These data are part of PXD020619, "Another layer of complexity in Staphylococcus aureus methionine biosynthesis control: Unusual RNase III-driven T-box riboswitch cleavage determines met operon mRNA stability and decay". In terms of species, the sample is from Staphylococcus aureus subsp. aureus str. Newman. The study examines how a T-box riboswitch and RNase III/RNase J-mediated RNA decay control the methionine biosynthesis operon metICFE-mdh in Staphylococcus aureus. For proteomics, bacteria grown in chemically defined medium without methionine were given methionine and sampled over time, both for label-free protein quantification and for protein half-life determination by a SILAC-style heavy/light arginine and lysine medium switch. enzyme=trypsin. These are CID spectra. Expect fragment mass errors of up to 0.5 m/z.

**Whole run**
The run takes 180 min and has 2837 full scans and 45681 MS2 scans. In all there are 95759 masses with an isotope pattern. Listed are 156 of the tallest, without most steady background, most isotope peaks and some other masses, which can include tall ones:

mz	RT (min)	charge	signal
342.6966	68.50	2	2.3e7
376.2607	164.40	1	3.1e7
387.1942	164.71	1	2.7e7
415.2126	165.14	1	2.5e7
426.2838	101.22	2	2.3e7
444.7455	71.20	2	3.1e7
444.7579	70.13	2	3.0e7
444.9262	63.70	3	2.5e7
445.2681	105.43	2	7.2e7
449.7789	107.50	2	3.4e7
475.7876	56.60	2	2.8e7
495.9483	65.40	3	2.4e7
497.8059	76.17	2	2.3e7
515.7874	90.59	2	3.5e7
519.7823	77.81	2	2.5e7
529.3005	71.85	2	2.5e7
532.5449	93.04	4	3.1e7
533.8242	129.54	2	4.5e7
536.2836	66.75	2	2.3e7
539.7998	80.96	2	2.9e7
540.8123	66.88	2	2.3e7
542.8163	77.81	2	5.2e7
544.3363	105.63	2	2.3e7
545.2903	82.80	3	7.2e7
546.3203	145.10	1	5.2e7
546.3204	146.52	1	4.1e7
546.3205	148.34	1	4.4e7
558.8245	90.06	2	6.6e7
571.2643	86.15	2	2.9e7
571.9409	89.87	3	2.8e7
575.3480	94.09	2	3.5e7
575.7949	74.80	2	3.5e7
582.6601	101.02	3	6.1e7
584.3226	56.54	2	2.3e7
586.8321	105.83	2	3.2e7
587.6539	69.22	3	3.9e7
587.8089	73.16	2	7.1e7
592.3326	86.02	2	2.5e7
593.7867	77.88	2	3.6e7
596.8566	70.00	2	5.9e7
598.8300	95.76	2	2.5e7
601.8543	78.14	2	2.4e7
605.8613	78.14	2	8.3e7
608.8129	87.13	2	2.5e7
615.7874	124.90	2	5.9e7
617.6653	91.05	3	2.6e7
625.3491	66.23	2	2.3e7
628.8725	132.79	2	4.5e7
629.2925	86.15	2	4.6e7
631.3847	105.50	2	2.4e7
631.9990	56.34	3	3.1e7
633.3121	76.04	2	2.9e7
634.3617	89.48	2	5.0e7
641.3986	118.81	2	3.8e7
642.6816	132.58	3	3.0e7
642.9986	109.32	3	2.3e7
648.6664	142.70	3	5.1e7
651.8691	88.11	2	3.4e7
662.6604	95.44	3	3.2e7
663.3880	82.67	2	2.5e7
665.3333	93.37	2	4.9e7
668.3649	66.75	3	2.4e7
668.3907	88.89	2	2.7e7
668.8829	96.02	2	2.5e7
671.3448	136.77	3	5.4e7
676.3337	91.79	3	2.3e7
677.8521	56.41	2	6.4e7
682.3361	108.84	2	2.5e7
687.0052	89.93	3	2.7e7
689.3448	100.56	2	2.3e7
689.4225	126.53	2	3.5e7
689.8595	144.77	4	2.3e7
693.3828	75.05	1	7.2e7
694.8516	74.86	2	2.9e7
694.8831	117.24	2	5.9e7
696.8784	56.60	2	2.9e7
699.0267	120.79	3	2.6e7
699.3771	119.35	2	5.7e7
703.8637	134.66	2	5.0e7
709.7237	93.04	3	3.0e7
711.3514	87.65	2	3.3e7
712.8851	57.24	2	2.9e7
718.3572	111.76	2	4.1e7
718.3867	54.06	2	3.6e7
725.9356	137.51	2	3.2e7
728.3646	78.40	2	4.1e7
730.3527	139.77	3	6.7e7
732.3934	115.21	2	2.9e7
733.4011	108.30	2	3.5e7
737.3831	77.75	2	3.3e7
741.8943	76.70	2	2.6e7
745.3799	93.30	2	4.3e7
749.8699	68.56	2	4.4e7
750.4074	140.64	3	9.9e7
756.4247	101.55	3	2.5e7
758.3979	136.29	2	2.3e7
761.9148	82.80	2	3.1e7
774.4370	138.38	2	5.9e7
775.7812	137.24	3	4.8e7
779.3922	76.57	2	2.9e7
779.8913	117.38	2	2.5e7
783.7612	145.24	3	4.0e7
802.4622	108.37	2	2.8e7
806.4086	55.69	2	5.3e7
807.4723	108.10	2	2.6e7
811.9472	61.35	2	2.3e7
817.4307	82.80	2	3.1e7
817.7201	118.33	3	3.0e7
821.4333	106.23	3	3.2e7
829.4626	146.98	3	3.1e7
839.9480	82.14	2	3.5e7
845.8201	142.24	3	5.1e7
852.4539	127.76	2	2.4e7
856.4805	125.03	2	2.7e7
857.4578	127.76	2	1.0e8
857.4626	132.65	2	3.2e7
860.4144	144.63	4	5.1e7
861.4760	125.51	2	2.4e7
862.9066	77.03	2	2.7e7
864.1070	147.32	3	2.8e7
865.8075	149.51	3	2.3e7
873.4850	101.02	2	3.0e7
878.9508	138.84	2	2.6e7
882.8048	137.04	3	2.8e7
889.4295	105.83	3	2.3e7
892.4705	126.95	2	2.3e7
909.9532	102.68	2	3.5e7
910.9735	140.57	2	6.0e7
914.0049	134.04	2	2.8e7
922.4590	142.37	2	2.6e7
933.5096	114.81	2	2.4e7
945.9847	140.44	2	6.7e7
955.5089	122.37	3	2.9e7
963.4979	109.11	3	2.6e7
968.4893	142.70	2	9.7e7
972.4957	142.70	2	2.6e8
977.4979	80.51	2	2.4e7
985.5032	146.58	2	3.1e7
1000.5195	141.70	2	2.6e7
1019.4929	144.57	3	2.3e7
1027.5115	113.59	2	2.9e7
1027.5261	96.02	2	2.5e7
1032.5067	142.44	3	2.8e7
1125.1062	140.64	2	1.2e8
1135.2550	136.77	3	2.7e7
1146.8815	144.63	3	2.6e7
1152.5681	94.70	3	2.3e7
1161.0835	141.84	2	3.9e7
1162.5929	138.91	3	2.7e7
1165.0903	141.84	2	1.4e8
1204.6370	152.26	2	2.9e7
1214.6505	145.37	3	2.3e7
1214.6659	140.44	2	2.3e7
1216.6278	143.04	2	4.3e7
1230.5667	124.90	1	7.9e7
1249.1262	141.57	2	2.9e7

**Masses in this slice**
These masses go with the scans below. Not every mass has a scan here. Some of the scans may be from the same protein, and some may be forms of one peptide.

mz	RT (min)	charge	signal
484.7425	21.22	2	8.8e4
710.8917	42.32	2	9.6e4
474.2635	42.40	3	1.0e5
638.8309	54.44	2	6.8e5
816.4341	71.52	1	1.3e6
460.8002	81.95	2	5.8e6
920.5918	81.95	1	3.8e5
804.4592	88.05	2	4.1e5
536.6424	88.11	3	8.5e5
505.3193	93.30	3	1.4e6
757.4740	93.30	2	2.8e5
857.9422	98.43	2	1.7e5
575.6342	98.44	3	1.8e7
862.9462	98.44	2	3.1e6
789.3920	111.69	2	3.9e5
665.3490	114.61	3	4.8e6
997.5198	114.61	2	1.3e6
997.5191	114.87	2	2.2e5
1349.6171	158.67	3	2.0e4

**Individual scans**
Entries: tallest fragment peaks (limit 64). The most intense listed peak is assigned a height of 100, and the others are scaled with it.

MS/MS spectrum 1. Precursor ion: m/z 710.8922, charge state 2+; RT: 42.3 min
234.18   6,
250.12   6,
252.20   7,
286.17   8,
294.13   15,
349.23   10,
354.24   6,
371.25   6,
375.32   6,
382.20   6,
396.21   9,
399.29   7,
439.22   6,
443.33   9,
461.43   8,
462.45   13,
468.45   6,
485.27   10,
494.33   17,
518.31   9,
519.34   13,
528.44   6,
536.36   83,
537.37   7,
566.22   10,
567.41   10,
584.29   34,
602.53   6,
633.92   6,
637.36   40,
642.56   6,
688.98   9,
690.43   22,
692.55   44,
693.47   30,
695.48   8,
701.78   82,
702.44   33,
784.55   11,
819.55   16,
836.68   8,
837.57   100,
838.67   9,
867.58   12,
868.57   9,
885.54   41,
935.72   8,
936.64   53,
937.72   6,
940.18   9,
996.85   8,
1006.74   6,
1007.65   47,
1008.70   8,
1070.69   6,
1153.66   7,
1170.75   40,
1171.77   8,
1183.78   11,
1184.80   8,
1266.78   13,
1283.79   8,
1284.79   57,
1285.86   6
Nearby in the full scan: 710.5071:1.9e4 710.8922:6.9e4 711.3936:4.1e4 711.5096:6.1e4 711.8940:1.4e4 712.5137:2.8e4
Suggested sequence: K[Label:13C(6)15N(2)]NYAVEATPGNLK[Label:13C(6)15N(2)] (confidence 99%)
From: Large ribosomal subunit protein bL9 (rplI, A6QD54)
Assigned peaks:
mz,ion
536.36,y5
637.36,y6
837.57,y8
936.64,y9
1007.65,y10
1170.75,y11
1284.79,y12
485.27,b4
584.29,b5
784.55,b7
885.54,b8
443.33,b8++
1266.78,b12
518.31,y5-H2O
519.34,y5-NH3
690.43,y7-H2O
819.55,y8-H2O
234.18,b2-NH3
396.21,b3-H2O
468.45,b4-NH3
567.41,b5-NH3
695.48,b6-H2O
867.58,b8-H2O
701.78,prec-H2O++
537.37,y5 isotope
838.67,y8 isotope
937.72,y9 isotope
1008.70,y10 isotope
1171.77,y11 isotope
1285.86,y12 isotope

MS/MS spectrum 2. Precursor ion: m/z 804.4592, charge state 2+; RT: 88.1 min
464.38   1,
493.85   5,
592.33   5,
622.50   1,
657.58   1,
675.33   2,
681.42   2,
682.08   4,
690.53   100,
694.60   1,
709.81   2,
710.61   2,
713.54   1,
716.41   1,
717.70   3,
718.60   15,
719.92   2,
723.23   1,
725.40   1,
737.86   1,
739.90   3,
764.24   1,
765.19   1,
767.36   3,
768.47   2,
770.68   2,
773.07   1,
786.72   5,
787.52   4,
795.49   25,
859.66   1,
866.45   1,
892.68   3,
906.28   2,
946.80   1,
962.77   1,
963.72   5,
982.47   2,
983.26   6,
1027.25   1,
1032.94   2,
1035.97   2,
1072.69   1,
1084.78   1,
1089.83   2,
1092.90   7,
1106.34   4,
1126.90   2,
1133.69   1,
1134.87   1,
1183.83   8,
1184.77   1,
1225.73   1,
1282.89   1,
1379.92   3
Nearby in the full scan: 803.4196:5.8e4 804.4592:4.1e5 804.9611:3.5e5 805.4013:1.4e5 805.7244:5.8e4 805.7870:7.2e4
Suggested sequence: EVPVGYANNFLLK[Label:13C(6)15N(2)]K[Label:13C(6)15N(2)] (confidence 99%)
From: Large ribosomal subunit protein bL9 (rplI, A6QD54)
Assigned peaks:
mz,ion
892.68,y7
963.72,y8
1126.90,y9
1183.83,y10
1379.92,y12
690.53,y12++
718.60,b13-H2O++
795.49,prec-H2O++
1184.77,y10 isotope

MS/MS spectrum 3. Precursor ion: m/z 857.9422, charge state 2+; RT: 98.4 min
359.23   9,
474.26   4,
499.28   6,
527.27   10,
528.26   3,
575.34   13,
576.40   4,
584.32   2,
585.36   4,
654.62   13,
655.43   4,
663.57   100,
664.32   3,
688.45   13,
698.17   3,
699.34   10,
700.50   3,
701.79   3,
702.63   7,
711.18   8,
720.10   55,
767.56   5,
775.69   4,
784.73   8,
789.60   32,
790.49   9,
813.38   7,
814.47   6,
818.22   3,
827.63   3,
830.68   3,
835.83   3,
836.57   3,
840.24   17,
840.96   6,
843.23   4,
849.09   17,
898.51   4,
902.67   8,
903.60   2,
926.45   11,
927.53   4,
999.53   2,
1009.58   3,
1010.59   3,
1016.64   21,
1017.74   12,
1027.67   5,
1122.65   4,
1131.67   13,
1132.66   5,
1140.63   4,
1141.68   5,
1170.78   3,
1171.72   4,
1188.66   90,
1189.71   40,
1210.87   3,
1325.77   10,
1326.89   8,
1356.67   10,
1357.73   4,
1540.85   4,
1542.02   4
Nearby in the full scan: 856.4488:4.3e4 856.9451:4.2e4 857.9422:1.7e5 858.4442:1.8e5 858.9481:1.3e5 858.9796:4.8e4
Suggested sequence: FEIHGDNLTITDAIR (confidence 99%)
From: Ribosome hibernation promotion factor (hpf, Q99VM3)
Assigned peaks:
mz,ion
359.23,y3
474.26,y4
575.34,y5
688.45,y6
789.60,y7
902.67,y8
1016.64,y9
1131.67,y10
1188.66,y11
1325.77,y12
663.57,y12++
720.10,y13++
784.73,y14++
527.27,b4
584.32,b5
699.34,b6
813.38,b7
926.45,b8
1140.63,b10
1356.67,b12
1540.85,b14
1170.78,y11-H2O
1171.72,y11-NH3
654.62,y12-H2O++
1009.58,b9-H2O
1122.65,b10-H2O
499.28,a4
898.51,a8
849.09,prec-H2O++
528.26,b4 isotope
576.40,y5 isotope
700.50,b6 isotope
790.49,y7 isotope
903.60,y8 isotope
927.53,b8 isotope
1017.74,y9 isotope
1132.66,y10 isotope
1189.71,y11 isotope
1326.89,y12 isotope
1357.73,b12 isotope
1542.02,b14 isotope

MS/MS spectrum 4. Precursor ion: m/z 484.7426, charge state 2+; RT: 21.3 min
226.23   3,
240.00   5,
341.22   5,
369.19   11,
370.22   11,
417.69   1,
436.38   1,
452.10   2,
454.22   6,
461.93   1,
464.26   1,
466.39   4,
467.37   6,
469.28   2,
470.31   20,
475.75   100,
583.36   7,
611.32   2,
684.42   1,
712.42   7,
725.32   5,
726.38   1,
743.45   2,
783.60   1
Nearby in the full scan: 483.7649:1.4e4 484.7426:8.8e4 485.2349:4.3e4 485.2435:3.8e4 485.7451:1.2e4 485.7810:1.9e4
Suggested sequence: QQEIEDAK[Label:13C(6)15N(2)] (confidence 99%)
From: Large ribosomal subunit protein bL9 (rplI, A6QD54)
Assigned peaks:
mz,ion
226.23,y2
341.22,y3
470.31,y4
583.36,y5
712.42,y6
743.45,b6
369.19,b3-NH3
611.32,b5-NH3
725.32,b6-H2O
475.75,prec-H2O++

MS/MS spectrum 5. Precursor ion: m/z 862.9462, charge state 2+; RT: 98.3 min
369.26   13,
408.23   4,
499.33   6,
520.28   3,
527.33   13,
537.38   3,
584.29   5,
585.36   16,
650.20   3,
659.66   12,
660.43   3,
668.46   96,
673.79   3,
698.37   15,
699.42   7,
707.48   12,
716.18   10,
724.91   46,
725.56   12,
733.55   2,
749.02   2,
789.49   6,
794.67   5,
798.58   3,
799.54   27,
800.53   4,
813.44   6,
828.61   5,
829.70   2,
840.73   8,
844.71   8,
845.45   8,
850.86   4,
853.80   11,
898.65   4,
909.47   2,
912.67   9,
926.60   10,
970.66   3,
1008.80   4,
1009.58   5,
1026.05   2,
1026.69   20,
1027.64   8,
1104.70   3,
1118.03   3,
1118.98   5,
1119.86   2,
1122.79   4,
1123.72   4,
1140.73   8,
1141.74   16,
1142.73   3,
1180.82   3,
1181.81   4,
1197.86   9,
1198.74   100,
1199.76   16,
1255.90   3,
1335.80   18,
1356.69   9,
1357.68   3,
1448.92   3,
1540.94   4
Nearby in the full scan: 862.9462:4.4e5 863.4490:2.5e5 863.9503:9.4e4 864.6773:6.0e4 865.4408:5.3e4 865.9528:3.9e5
Relative to scan 3, this peptide measures about 10.01 Da heavier. Recurring here: scan 3's b4, b5, b6, b7, b8, b10, b12 and b14. Moved by the same mass: scan 3's y3 to 369.26, y5 to 585.36, y6 to 698.37, y7 to 799.54, y8 to 912.67.
Suggested sequence: FEIHGDNLTITDAIR[Label:13C(6)15N(4)] (confidence 99%)
From: Ribosome hibernation promotion factor (hpf, Q99VM3)
Assigned peaks:
mz,ion
369.26,y3
585.36,y5
698.37,y6
799.54,y7
912.67,y8
1026.69,y9
1141.74,y10
1198.74,y11
1335.80,y12
668.46,y12++
1448.92,y13
724.91,y13++
789.49,y14++
527.33,b4
584.29,b5
699.42,b6
813.44,b7
926.60,b8
1140.73,b10
1356.69,b12
1540.94,b14
1008.80,y9-H2O
1180.82,y11-H2O
659.66,y12-H2O++
716.18,y13-H2O++
909.47,b8-NH3
1122.79,b10-H2O
499.33,a4
853.80,prec-H2O++
800.53,y7 isotope
1142.73,y10 isotope
1199.76,y11 isotope
1357.68,b12 isotope

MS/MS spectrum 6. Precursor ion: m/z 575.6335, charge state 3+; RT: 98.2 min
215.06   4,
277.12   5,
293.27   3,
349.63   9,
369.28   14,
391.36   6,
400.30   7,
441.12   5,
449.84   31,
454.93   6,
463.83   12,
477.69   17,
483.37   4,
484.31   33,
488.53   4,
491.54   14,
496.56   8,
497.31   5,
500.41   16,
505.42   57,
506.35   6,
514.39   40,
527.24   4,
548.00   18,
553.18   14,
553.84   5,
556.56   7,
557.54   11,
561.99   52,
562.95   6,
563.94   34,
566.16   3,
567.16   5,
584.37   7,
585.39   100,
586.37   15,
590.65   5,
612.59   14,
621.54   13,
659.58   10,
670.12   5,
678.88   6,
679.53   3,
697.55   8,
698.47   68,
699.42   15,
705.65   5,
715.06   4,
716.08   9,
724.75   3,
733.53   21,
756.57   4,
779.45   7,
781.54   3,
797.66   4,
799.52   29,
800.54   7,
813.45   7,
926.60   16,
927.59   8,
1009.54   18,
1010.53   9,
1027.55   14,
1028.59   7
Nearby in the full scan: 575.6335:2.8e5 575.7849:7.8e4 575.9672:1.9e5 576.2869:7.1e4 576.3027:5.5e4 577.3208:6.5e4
Same neutral mass as scan 5, at another charge and at about the same time. The peaks in common include scan 5's b4, b5, b7, b8, y3, y5, y6 and y7.
Suggested sequence: FEIHGDNLTITDAIR[Label:13C(6)15N(4)] (confidence 99%)
From: Ribosome hibernation promotion factor (hpf, Q99VM3)
Assigned peaks:
mz,ion
369.28,y3
484.31,y4
585.39,y5
698.47,y6
799.52,y7
400.30,y7++
277.12,b2
527.24,b4
584.37,b5
813.45,b7
926.60,b8
463.83,b8++
1027.55,b9
621.54,b11++
678.88,b12++
659.58,y12-H2O++
716.08,y13-H2O++
561.99,b10-H2O++
612.59,b11-H2O++
1009.54,b9-H2O or y9-NH3
586.37,y5 isotope
800.54,y7 isotope
927.59,b8 isotope
1028.59,b9 isotope

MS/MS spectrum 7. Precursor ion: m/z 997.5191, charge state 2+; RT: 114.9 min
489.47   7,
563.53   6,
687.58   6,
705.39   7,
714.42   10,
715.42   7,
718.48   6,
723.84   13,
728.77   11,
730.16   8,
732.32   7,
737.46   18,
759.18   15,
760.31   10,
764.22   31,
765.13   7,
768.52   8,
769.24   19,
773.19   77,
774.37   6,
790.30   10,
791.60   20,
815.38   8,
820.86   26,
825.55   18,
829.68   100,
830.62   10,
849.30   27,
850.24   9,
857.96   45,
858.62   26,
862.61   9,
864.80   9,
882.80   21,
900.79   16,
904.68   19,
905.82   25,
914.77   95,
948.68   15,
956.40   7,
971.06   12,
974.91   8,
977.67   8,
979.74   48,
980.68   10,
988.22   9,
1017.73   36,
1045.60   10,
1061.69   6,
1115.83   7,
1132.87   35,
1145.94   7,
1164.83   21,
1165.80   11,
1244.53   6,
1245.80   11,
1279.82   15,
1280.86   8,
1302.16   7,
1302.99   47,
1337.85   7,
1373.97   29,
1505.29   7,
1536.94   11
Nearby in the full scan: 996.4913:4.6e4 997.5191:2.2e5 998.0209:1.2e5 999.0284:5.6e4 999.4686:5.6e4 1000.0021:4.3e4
Suggested sequence: NDDLYAGIDLINNK[Label:13C(6)15N(2)]LER[Label:13C(6)15N(4)] (confidence 99%)
From: Ribosome hibernation promotion factor (hpf, Q99VM3)
Assigned peaks:
mz,ion
563.53,y4
791.60,y6
904.68,y7
1017.73,y8
1132.87,y9
1245.80,y10
1302.99,y11
1373.97,y12
687.58,y12++
1536.94,y13
769.24,y13++
825.55,y14++
862.61,b8
977.67,b9
905.82,b16++
1115.83,y9-NH3
732.32,b7-NH3

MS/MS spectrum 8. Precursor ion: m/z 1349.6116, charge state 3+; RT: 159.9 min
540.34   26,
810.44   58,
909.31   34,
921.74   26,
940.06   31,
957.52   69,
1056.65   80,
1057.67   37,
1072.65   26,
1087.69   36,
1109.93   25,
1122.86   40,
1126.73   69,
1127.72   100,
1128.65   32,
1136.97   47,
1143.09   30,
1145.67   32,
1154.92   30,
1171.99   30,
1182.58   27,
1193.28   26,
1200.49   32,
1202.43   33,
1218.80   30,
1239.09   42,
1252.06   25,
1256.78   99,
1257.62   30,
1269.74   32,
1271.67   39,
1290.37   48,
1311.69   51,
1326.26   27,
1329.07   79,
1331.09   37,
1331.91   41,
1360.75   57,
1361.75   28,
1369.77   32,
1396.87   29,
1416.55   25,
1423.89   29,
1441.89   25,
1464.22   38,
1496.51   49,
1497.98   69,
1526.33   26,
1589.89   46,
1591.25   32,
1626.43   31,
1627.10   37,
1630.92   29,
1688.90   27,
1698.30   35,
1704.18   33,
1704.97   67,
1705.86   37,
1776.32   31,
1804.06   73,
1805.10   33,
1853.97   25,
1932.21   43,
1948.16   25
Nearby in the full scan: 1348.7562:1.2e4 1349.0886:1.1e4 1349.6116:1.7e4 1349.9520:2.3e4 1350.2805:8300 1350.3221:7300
Suggested sequence: DR[Label:13C(6)15N(4)]GDQEVFVAELQEMQETQVDNDAYDDNEIEIIR[Label:13C(6)15N(4)] (confidence 90%)
From: Ribosome hibernation promotion factor (hpf, Q99VM3)
Assigned peaks:
mz,ion
540.34,y4
1126.73,y9
1360.75,y11
1589.89,y13
1704.97,y14
1804.06,y15
1145.67,y19++
1496.51,y25++
1311.69,y33+++
810.44,b7
957.52,b8
1056.65,b9
1127.72,b10
1256.78,b11
1369.77,b12
1497.98,b13
1627.10,b14
1122.86,b19++
1072.65,y18-H2O++
1688.90,b29-H2O++
1932.21,b33++ or y16
1057.67,b9 isotope
1128.65,b10 isotope
1257.62,b11 isotope
1361.75,y11 isotope
1705.86,y14 isotope
1805.10,y15 isotope

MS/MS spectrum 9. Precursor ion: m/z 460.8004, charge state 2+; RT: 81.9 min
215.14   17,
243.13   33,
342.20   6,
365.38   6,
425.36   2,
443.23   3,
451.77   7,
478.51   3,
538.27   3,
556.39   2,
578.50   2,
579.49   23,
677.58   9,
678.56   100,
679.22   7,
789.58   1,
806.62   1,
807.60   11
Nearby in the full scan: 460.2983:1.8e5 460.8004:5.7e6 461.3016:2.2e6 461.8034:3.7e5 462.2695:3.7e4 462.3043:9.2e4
Suggested sequence: IEVTIPLK[Label:13C(6)15N(2)] (confidence 99%)
From: Ribosome hibernation promotion factor (hpf, Q99VM3)
Assigned peaks:
mz,ion
365.38,y3
478.51,y4
579.49,y5
678.56,y6
807.60,y7
243.13,b2
342.20,b3
443.23,b4
556.39,b5
789.58,y7-H2O
425.36,b4-H2O
538.27,b5-H2O
215.14,a2

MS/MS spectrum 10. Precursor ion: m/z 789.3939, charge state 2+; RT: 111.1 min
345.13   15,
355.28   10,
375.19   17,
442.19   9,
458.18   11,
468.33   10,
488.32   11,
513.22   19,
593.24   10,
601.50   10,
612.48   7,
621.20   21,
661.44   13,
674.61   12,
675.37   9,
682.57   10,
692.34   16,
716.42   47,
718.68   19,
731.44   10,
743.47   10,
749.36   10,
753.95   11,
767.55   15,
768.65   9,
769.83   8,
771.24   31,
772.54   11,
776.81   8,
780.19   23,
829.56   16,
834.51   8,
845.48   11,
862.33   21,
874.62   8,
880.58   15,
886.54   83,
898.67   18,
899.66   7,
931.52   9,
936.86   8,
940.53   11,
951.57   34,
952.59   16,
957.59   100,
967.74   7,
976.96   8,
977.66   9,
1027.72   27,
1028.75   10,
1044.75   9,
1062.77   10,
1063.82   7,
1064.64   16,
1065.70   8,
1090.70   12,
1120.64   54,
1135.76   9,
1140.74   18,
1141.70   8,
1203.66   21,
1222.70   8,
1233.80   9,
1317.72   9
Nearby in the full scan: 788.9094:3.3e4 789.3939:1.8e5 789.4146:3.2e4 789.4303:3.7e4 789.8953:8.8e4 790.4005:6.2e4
Compared with scan 7, this peptide measures about 416.25 Da lighter. Recurring here: that scan's b8. Moved by the same mass: scan 7's y6 to 375.19 (y3 here), y7 to 488.32 (y4 here), y8 to 601.50 (y5 here), y9 to 716.42 (y6 here), y10 to 829.56 (y7 here).
Suggested sequence: NDDLYAGIDLINNK (confidence 99%)
From: Ribosome hibernation promotion factor (hpf, Q99VM3)
Assigned peaks:
mz,ion
375.19,y3
488.32,y4
601.50,y5
716.42,y6
829.56,y7
886.54,y8
957.59,y9
1120.64,y10
1233.80,y11
345.13,b3
458.18,b4
621.20,b5
692.34,b6
749.36,b7
862.33,b8
1203.66,b11
1317.72,b12
940.53,y9-NH3
845.48,b8-NH3
593.24,a5
834.51,a8

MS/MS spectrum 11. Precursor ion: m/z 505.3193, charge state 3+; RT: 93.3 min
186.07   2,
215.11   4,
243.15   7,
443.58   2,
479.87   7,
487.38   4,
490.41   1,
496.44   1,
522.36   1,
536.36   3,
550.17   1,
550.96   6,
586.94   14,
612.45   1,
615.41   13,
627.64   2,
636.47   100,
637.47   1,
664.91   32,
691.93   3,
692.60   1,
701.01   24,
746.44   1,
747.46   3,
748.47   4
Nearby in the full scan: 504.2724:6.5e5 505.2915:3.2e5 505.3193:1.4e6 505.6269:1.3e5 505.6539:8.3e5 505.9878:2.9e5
Suggested sequence: IEVTIPLK[Label:13C(6)15N(2)]NVTLR[Label:13C(6)15N(4)] (confidence 99%)
From: Ribosome hibernation promotion factor (hpf, Q99VM3)
Assigned peaks:
mz,ion
479.87,y8++
536.36,y9++
586.94,y10++
636.47,y11++
701.01,y12++
243.15,b2
627.64,y11-H2O++
691.93,y12-H2O++
215.11,a2

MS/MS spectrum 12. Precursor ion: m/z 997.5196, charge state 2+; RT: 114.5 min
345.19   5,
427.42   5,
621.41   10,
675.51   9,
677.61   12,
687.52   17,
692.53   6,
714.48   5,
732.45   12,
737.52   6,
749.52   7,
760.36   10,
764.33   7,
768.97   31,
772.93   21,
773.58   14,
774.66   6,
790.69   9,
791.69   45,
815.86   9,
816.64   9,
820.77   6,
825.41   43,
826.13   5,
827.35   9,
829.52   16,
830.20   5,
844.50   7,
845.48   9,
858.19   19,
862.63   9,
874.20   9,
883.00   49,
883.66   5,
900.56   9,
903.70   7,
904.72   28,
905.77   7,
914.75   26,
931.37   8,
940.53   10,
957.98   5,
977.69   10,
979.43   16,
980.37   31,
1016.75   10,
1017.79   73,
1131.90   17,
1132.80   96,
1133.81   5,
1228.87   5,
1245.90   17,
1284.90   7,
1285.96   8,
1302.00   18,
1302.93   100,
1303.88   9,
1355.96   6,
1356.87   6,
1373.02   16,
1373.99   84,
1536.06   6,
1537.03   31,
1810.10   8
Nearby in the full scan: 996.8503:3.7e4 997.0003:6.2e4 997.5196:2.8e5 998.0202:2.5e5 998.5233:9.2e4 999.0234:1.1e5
The same precursor as scan 7 and at about the same time. Recurring here: scan 7's y9, y10, y11, y12, y12++, y13, y13++ and y14++.
Suggested sequence: NDDLYAGIDLINNK[Label:13C(6)15N(2)]LER[Label:13C(6)15N(4)] (confidence 99%)
From: Ribosome hibernation promotion factor (hpf, Q99VM3)
Assigned peaks:
mz,ion
427.42,y3
677.61,y5
791.69,y6
904.72,y7
1017.79,y8
1132.80,y9
1245.90,y10
1302.93,y11
1373.99,y12
687.52,y12++
1537.03,y13
768.97,y13++
825.41,y14++
883.00,y15++
940.53,y16++
345.19,b3
621.41,b5
692.53,b6
749.52,b7
862.63,b8
977.69,b9
1810.10,b16
773.58,y6-H2O
1228.87,y10-NH3
1284.90,y11-H2O
1285.96,y11-NH3
1355.96,y12-H2O
874.20,y15-H2O++
675.51,b6-NH3
732.45,b7-NH3
844.50,b8-H2O
845.48,b8-NH3
905.77,y7 isotope
1133.81,y9 isotope
1303.88,y11 isotope

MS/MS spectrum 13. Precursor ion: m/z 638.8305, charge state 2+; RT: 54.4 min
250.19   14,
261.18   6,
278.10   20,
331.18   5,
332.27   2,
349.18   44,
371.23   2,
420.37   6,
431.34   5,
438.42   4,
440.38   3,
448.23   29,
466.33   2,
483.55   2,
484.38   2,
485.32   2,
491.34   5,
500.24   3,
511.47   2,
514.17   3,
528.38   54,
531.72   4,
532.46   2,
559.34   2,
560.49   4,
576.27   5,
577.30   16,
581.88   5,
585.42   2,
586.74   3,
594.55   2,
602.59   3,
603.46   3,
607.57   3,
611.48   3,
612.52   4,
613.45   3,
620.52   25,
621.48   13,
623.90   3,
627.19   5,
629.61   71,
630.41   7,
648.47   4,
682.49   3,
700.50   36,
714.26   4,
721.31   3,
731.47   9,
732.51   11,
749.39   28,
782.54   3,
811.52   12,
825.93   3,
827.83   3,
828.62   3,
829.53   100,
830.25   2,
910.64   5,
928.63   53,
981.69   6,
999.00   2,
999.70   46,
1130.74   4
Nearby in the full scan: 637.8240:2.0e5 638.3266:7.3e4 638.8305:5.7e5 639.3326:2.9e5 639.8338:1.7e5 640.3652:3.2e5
Suggested sequence: NYAVEATPGNLK (confidence 99%)
From: Large ribosomal subunit protein bL9 (rplI, A6QD54)
Assigned peaks:
mz,ion
528.38,y5
700.50,y7
829.53,y8
928.63,y9
999.70,y10
581.88,y11++
278.10,b2
349.18,b3
448.23,b4
577.30,b5
648.47,b6
749.39,b7
1130.74,b11
611.48,y6-H2O
682.49,y7-H2O
811.52,y8-H2O
910.64,y9-H2O
981.69,y10-H2O
261.18,b2-NH3
331.18,b3-H2O
559.34,b5-H2O
731.47,b7-H2O
732.51,b7-NH3
250.19,a2
420.37,a4

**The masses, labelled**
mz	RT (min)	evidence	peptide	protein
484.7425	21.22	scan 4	QQEIEDAK[Label:13C(6)15N(2)]	rplI
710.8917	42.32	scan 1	K[Label:13C(6)15N(2)]NYAVEATPGNLK[Label:13C(6)15N(2)]	rplI
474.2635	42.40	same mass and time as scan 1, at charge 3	K[Label:13C(6)15N(2)]NYAVEATPGNLK[Label:13C(6)15N(2)]	rplI
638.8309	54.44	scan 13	NYAVEATPGNLK	rplI
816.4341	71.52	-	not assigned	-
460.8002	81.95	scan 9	IEVTIPLK[Label:13C(6)15N(2)]	hpf
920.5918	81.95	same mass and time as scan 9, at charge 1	IEVTIPLK[Label:13C(6)15N(2)]	hpf
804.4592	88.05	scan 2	EVPVGYANNFLLK[Label:13C(6)15N(2)]K[Label:13C(6)15N(2)]	rplI
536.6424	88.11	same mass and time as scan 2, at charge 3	EVPVGYANNFLLK[Label:13C(6)15N(2)]K[Label:13C(6)15N(2)]	rplI
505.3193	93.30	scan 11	IEVTIPLK[Label:13C(6)15N(2)]NVTLR[Label:13C(6)15N(4)]	hpf
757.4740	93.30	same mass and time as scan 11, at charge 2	IEVTIPLK[Label:13C(6)15N(2)]NVTLR[Label:13C(6)15N(4)]	hpf
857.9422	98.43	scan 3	FEIHGDNLTITDAIR	hpf
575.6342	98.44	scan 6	FEIHGDNLTITDAIR[Label:13C(6)15N(4)]	hpf
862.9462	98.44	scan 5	FEIHGDNLTITDAIR[Label:13C(6)15N(4)]	hpf
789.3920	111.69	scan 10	NDDLYAGIDLINNK	hpf
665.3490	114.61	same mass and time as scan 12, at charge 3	NDDLYAGIDLINNK[Label:13C(6)15N(2)]LER[Label:13C(6)15N(4)]	hpf
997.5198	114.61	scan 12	NDDLYAGIDLINNK[Label:13C(6)15N(2)]LER[Label:13C(6)15N(4)]	hpf
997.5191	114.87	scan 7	NDDLYAGIDLINNK[Label:13C(6)15N(2)]LER[Label:13C(6)15N(4)]	hpf
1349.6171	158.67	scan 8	DR[Label:13C(6)15N(4)]GDQEVFVAELQEMQETQVDNDAYDDNEIEIIR[Label:13C(6)15N(4)]	hpf

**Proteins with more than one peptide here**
- Scans 1, 2, 4 and 13: 4 peptides of Large ribosomal subunit protein bL9 (rplI, A6QD54). These scans cover residues 20-45 and 59-66 of its 148 residues.
- Scans 3, 5, 6, 7, 8, 9, 10, 11 and 12: 6 peptides of Ribosome hibernation promotion factor (hpf, Q99VM3). These scans cover residues 4-18, 54-66, 71-87 and 102-135 of its 190 residues.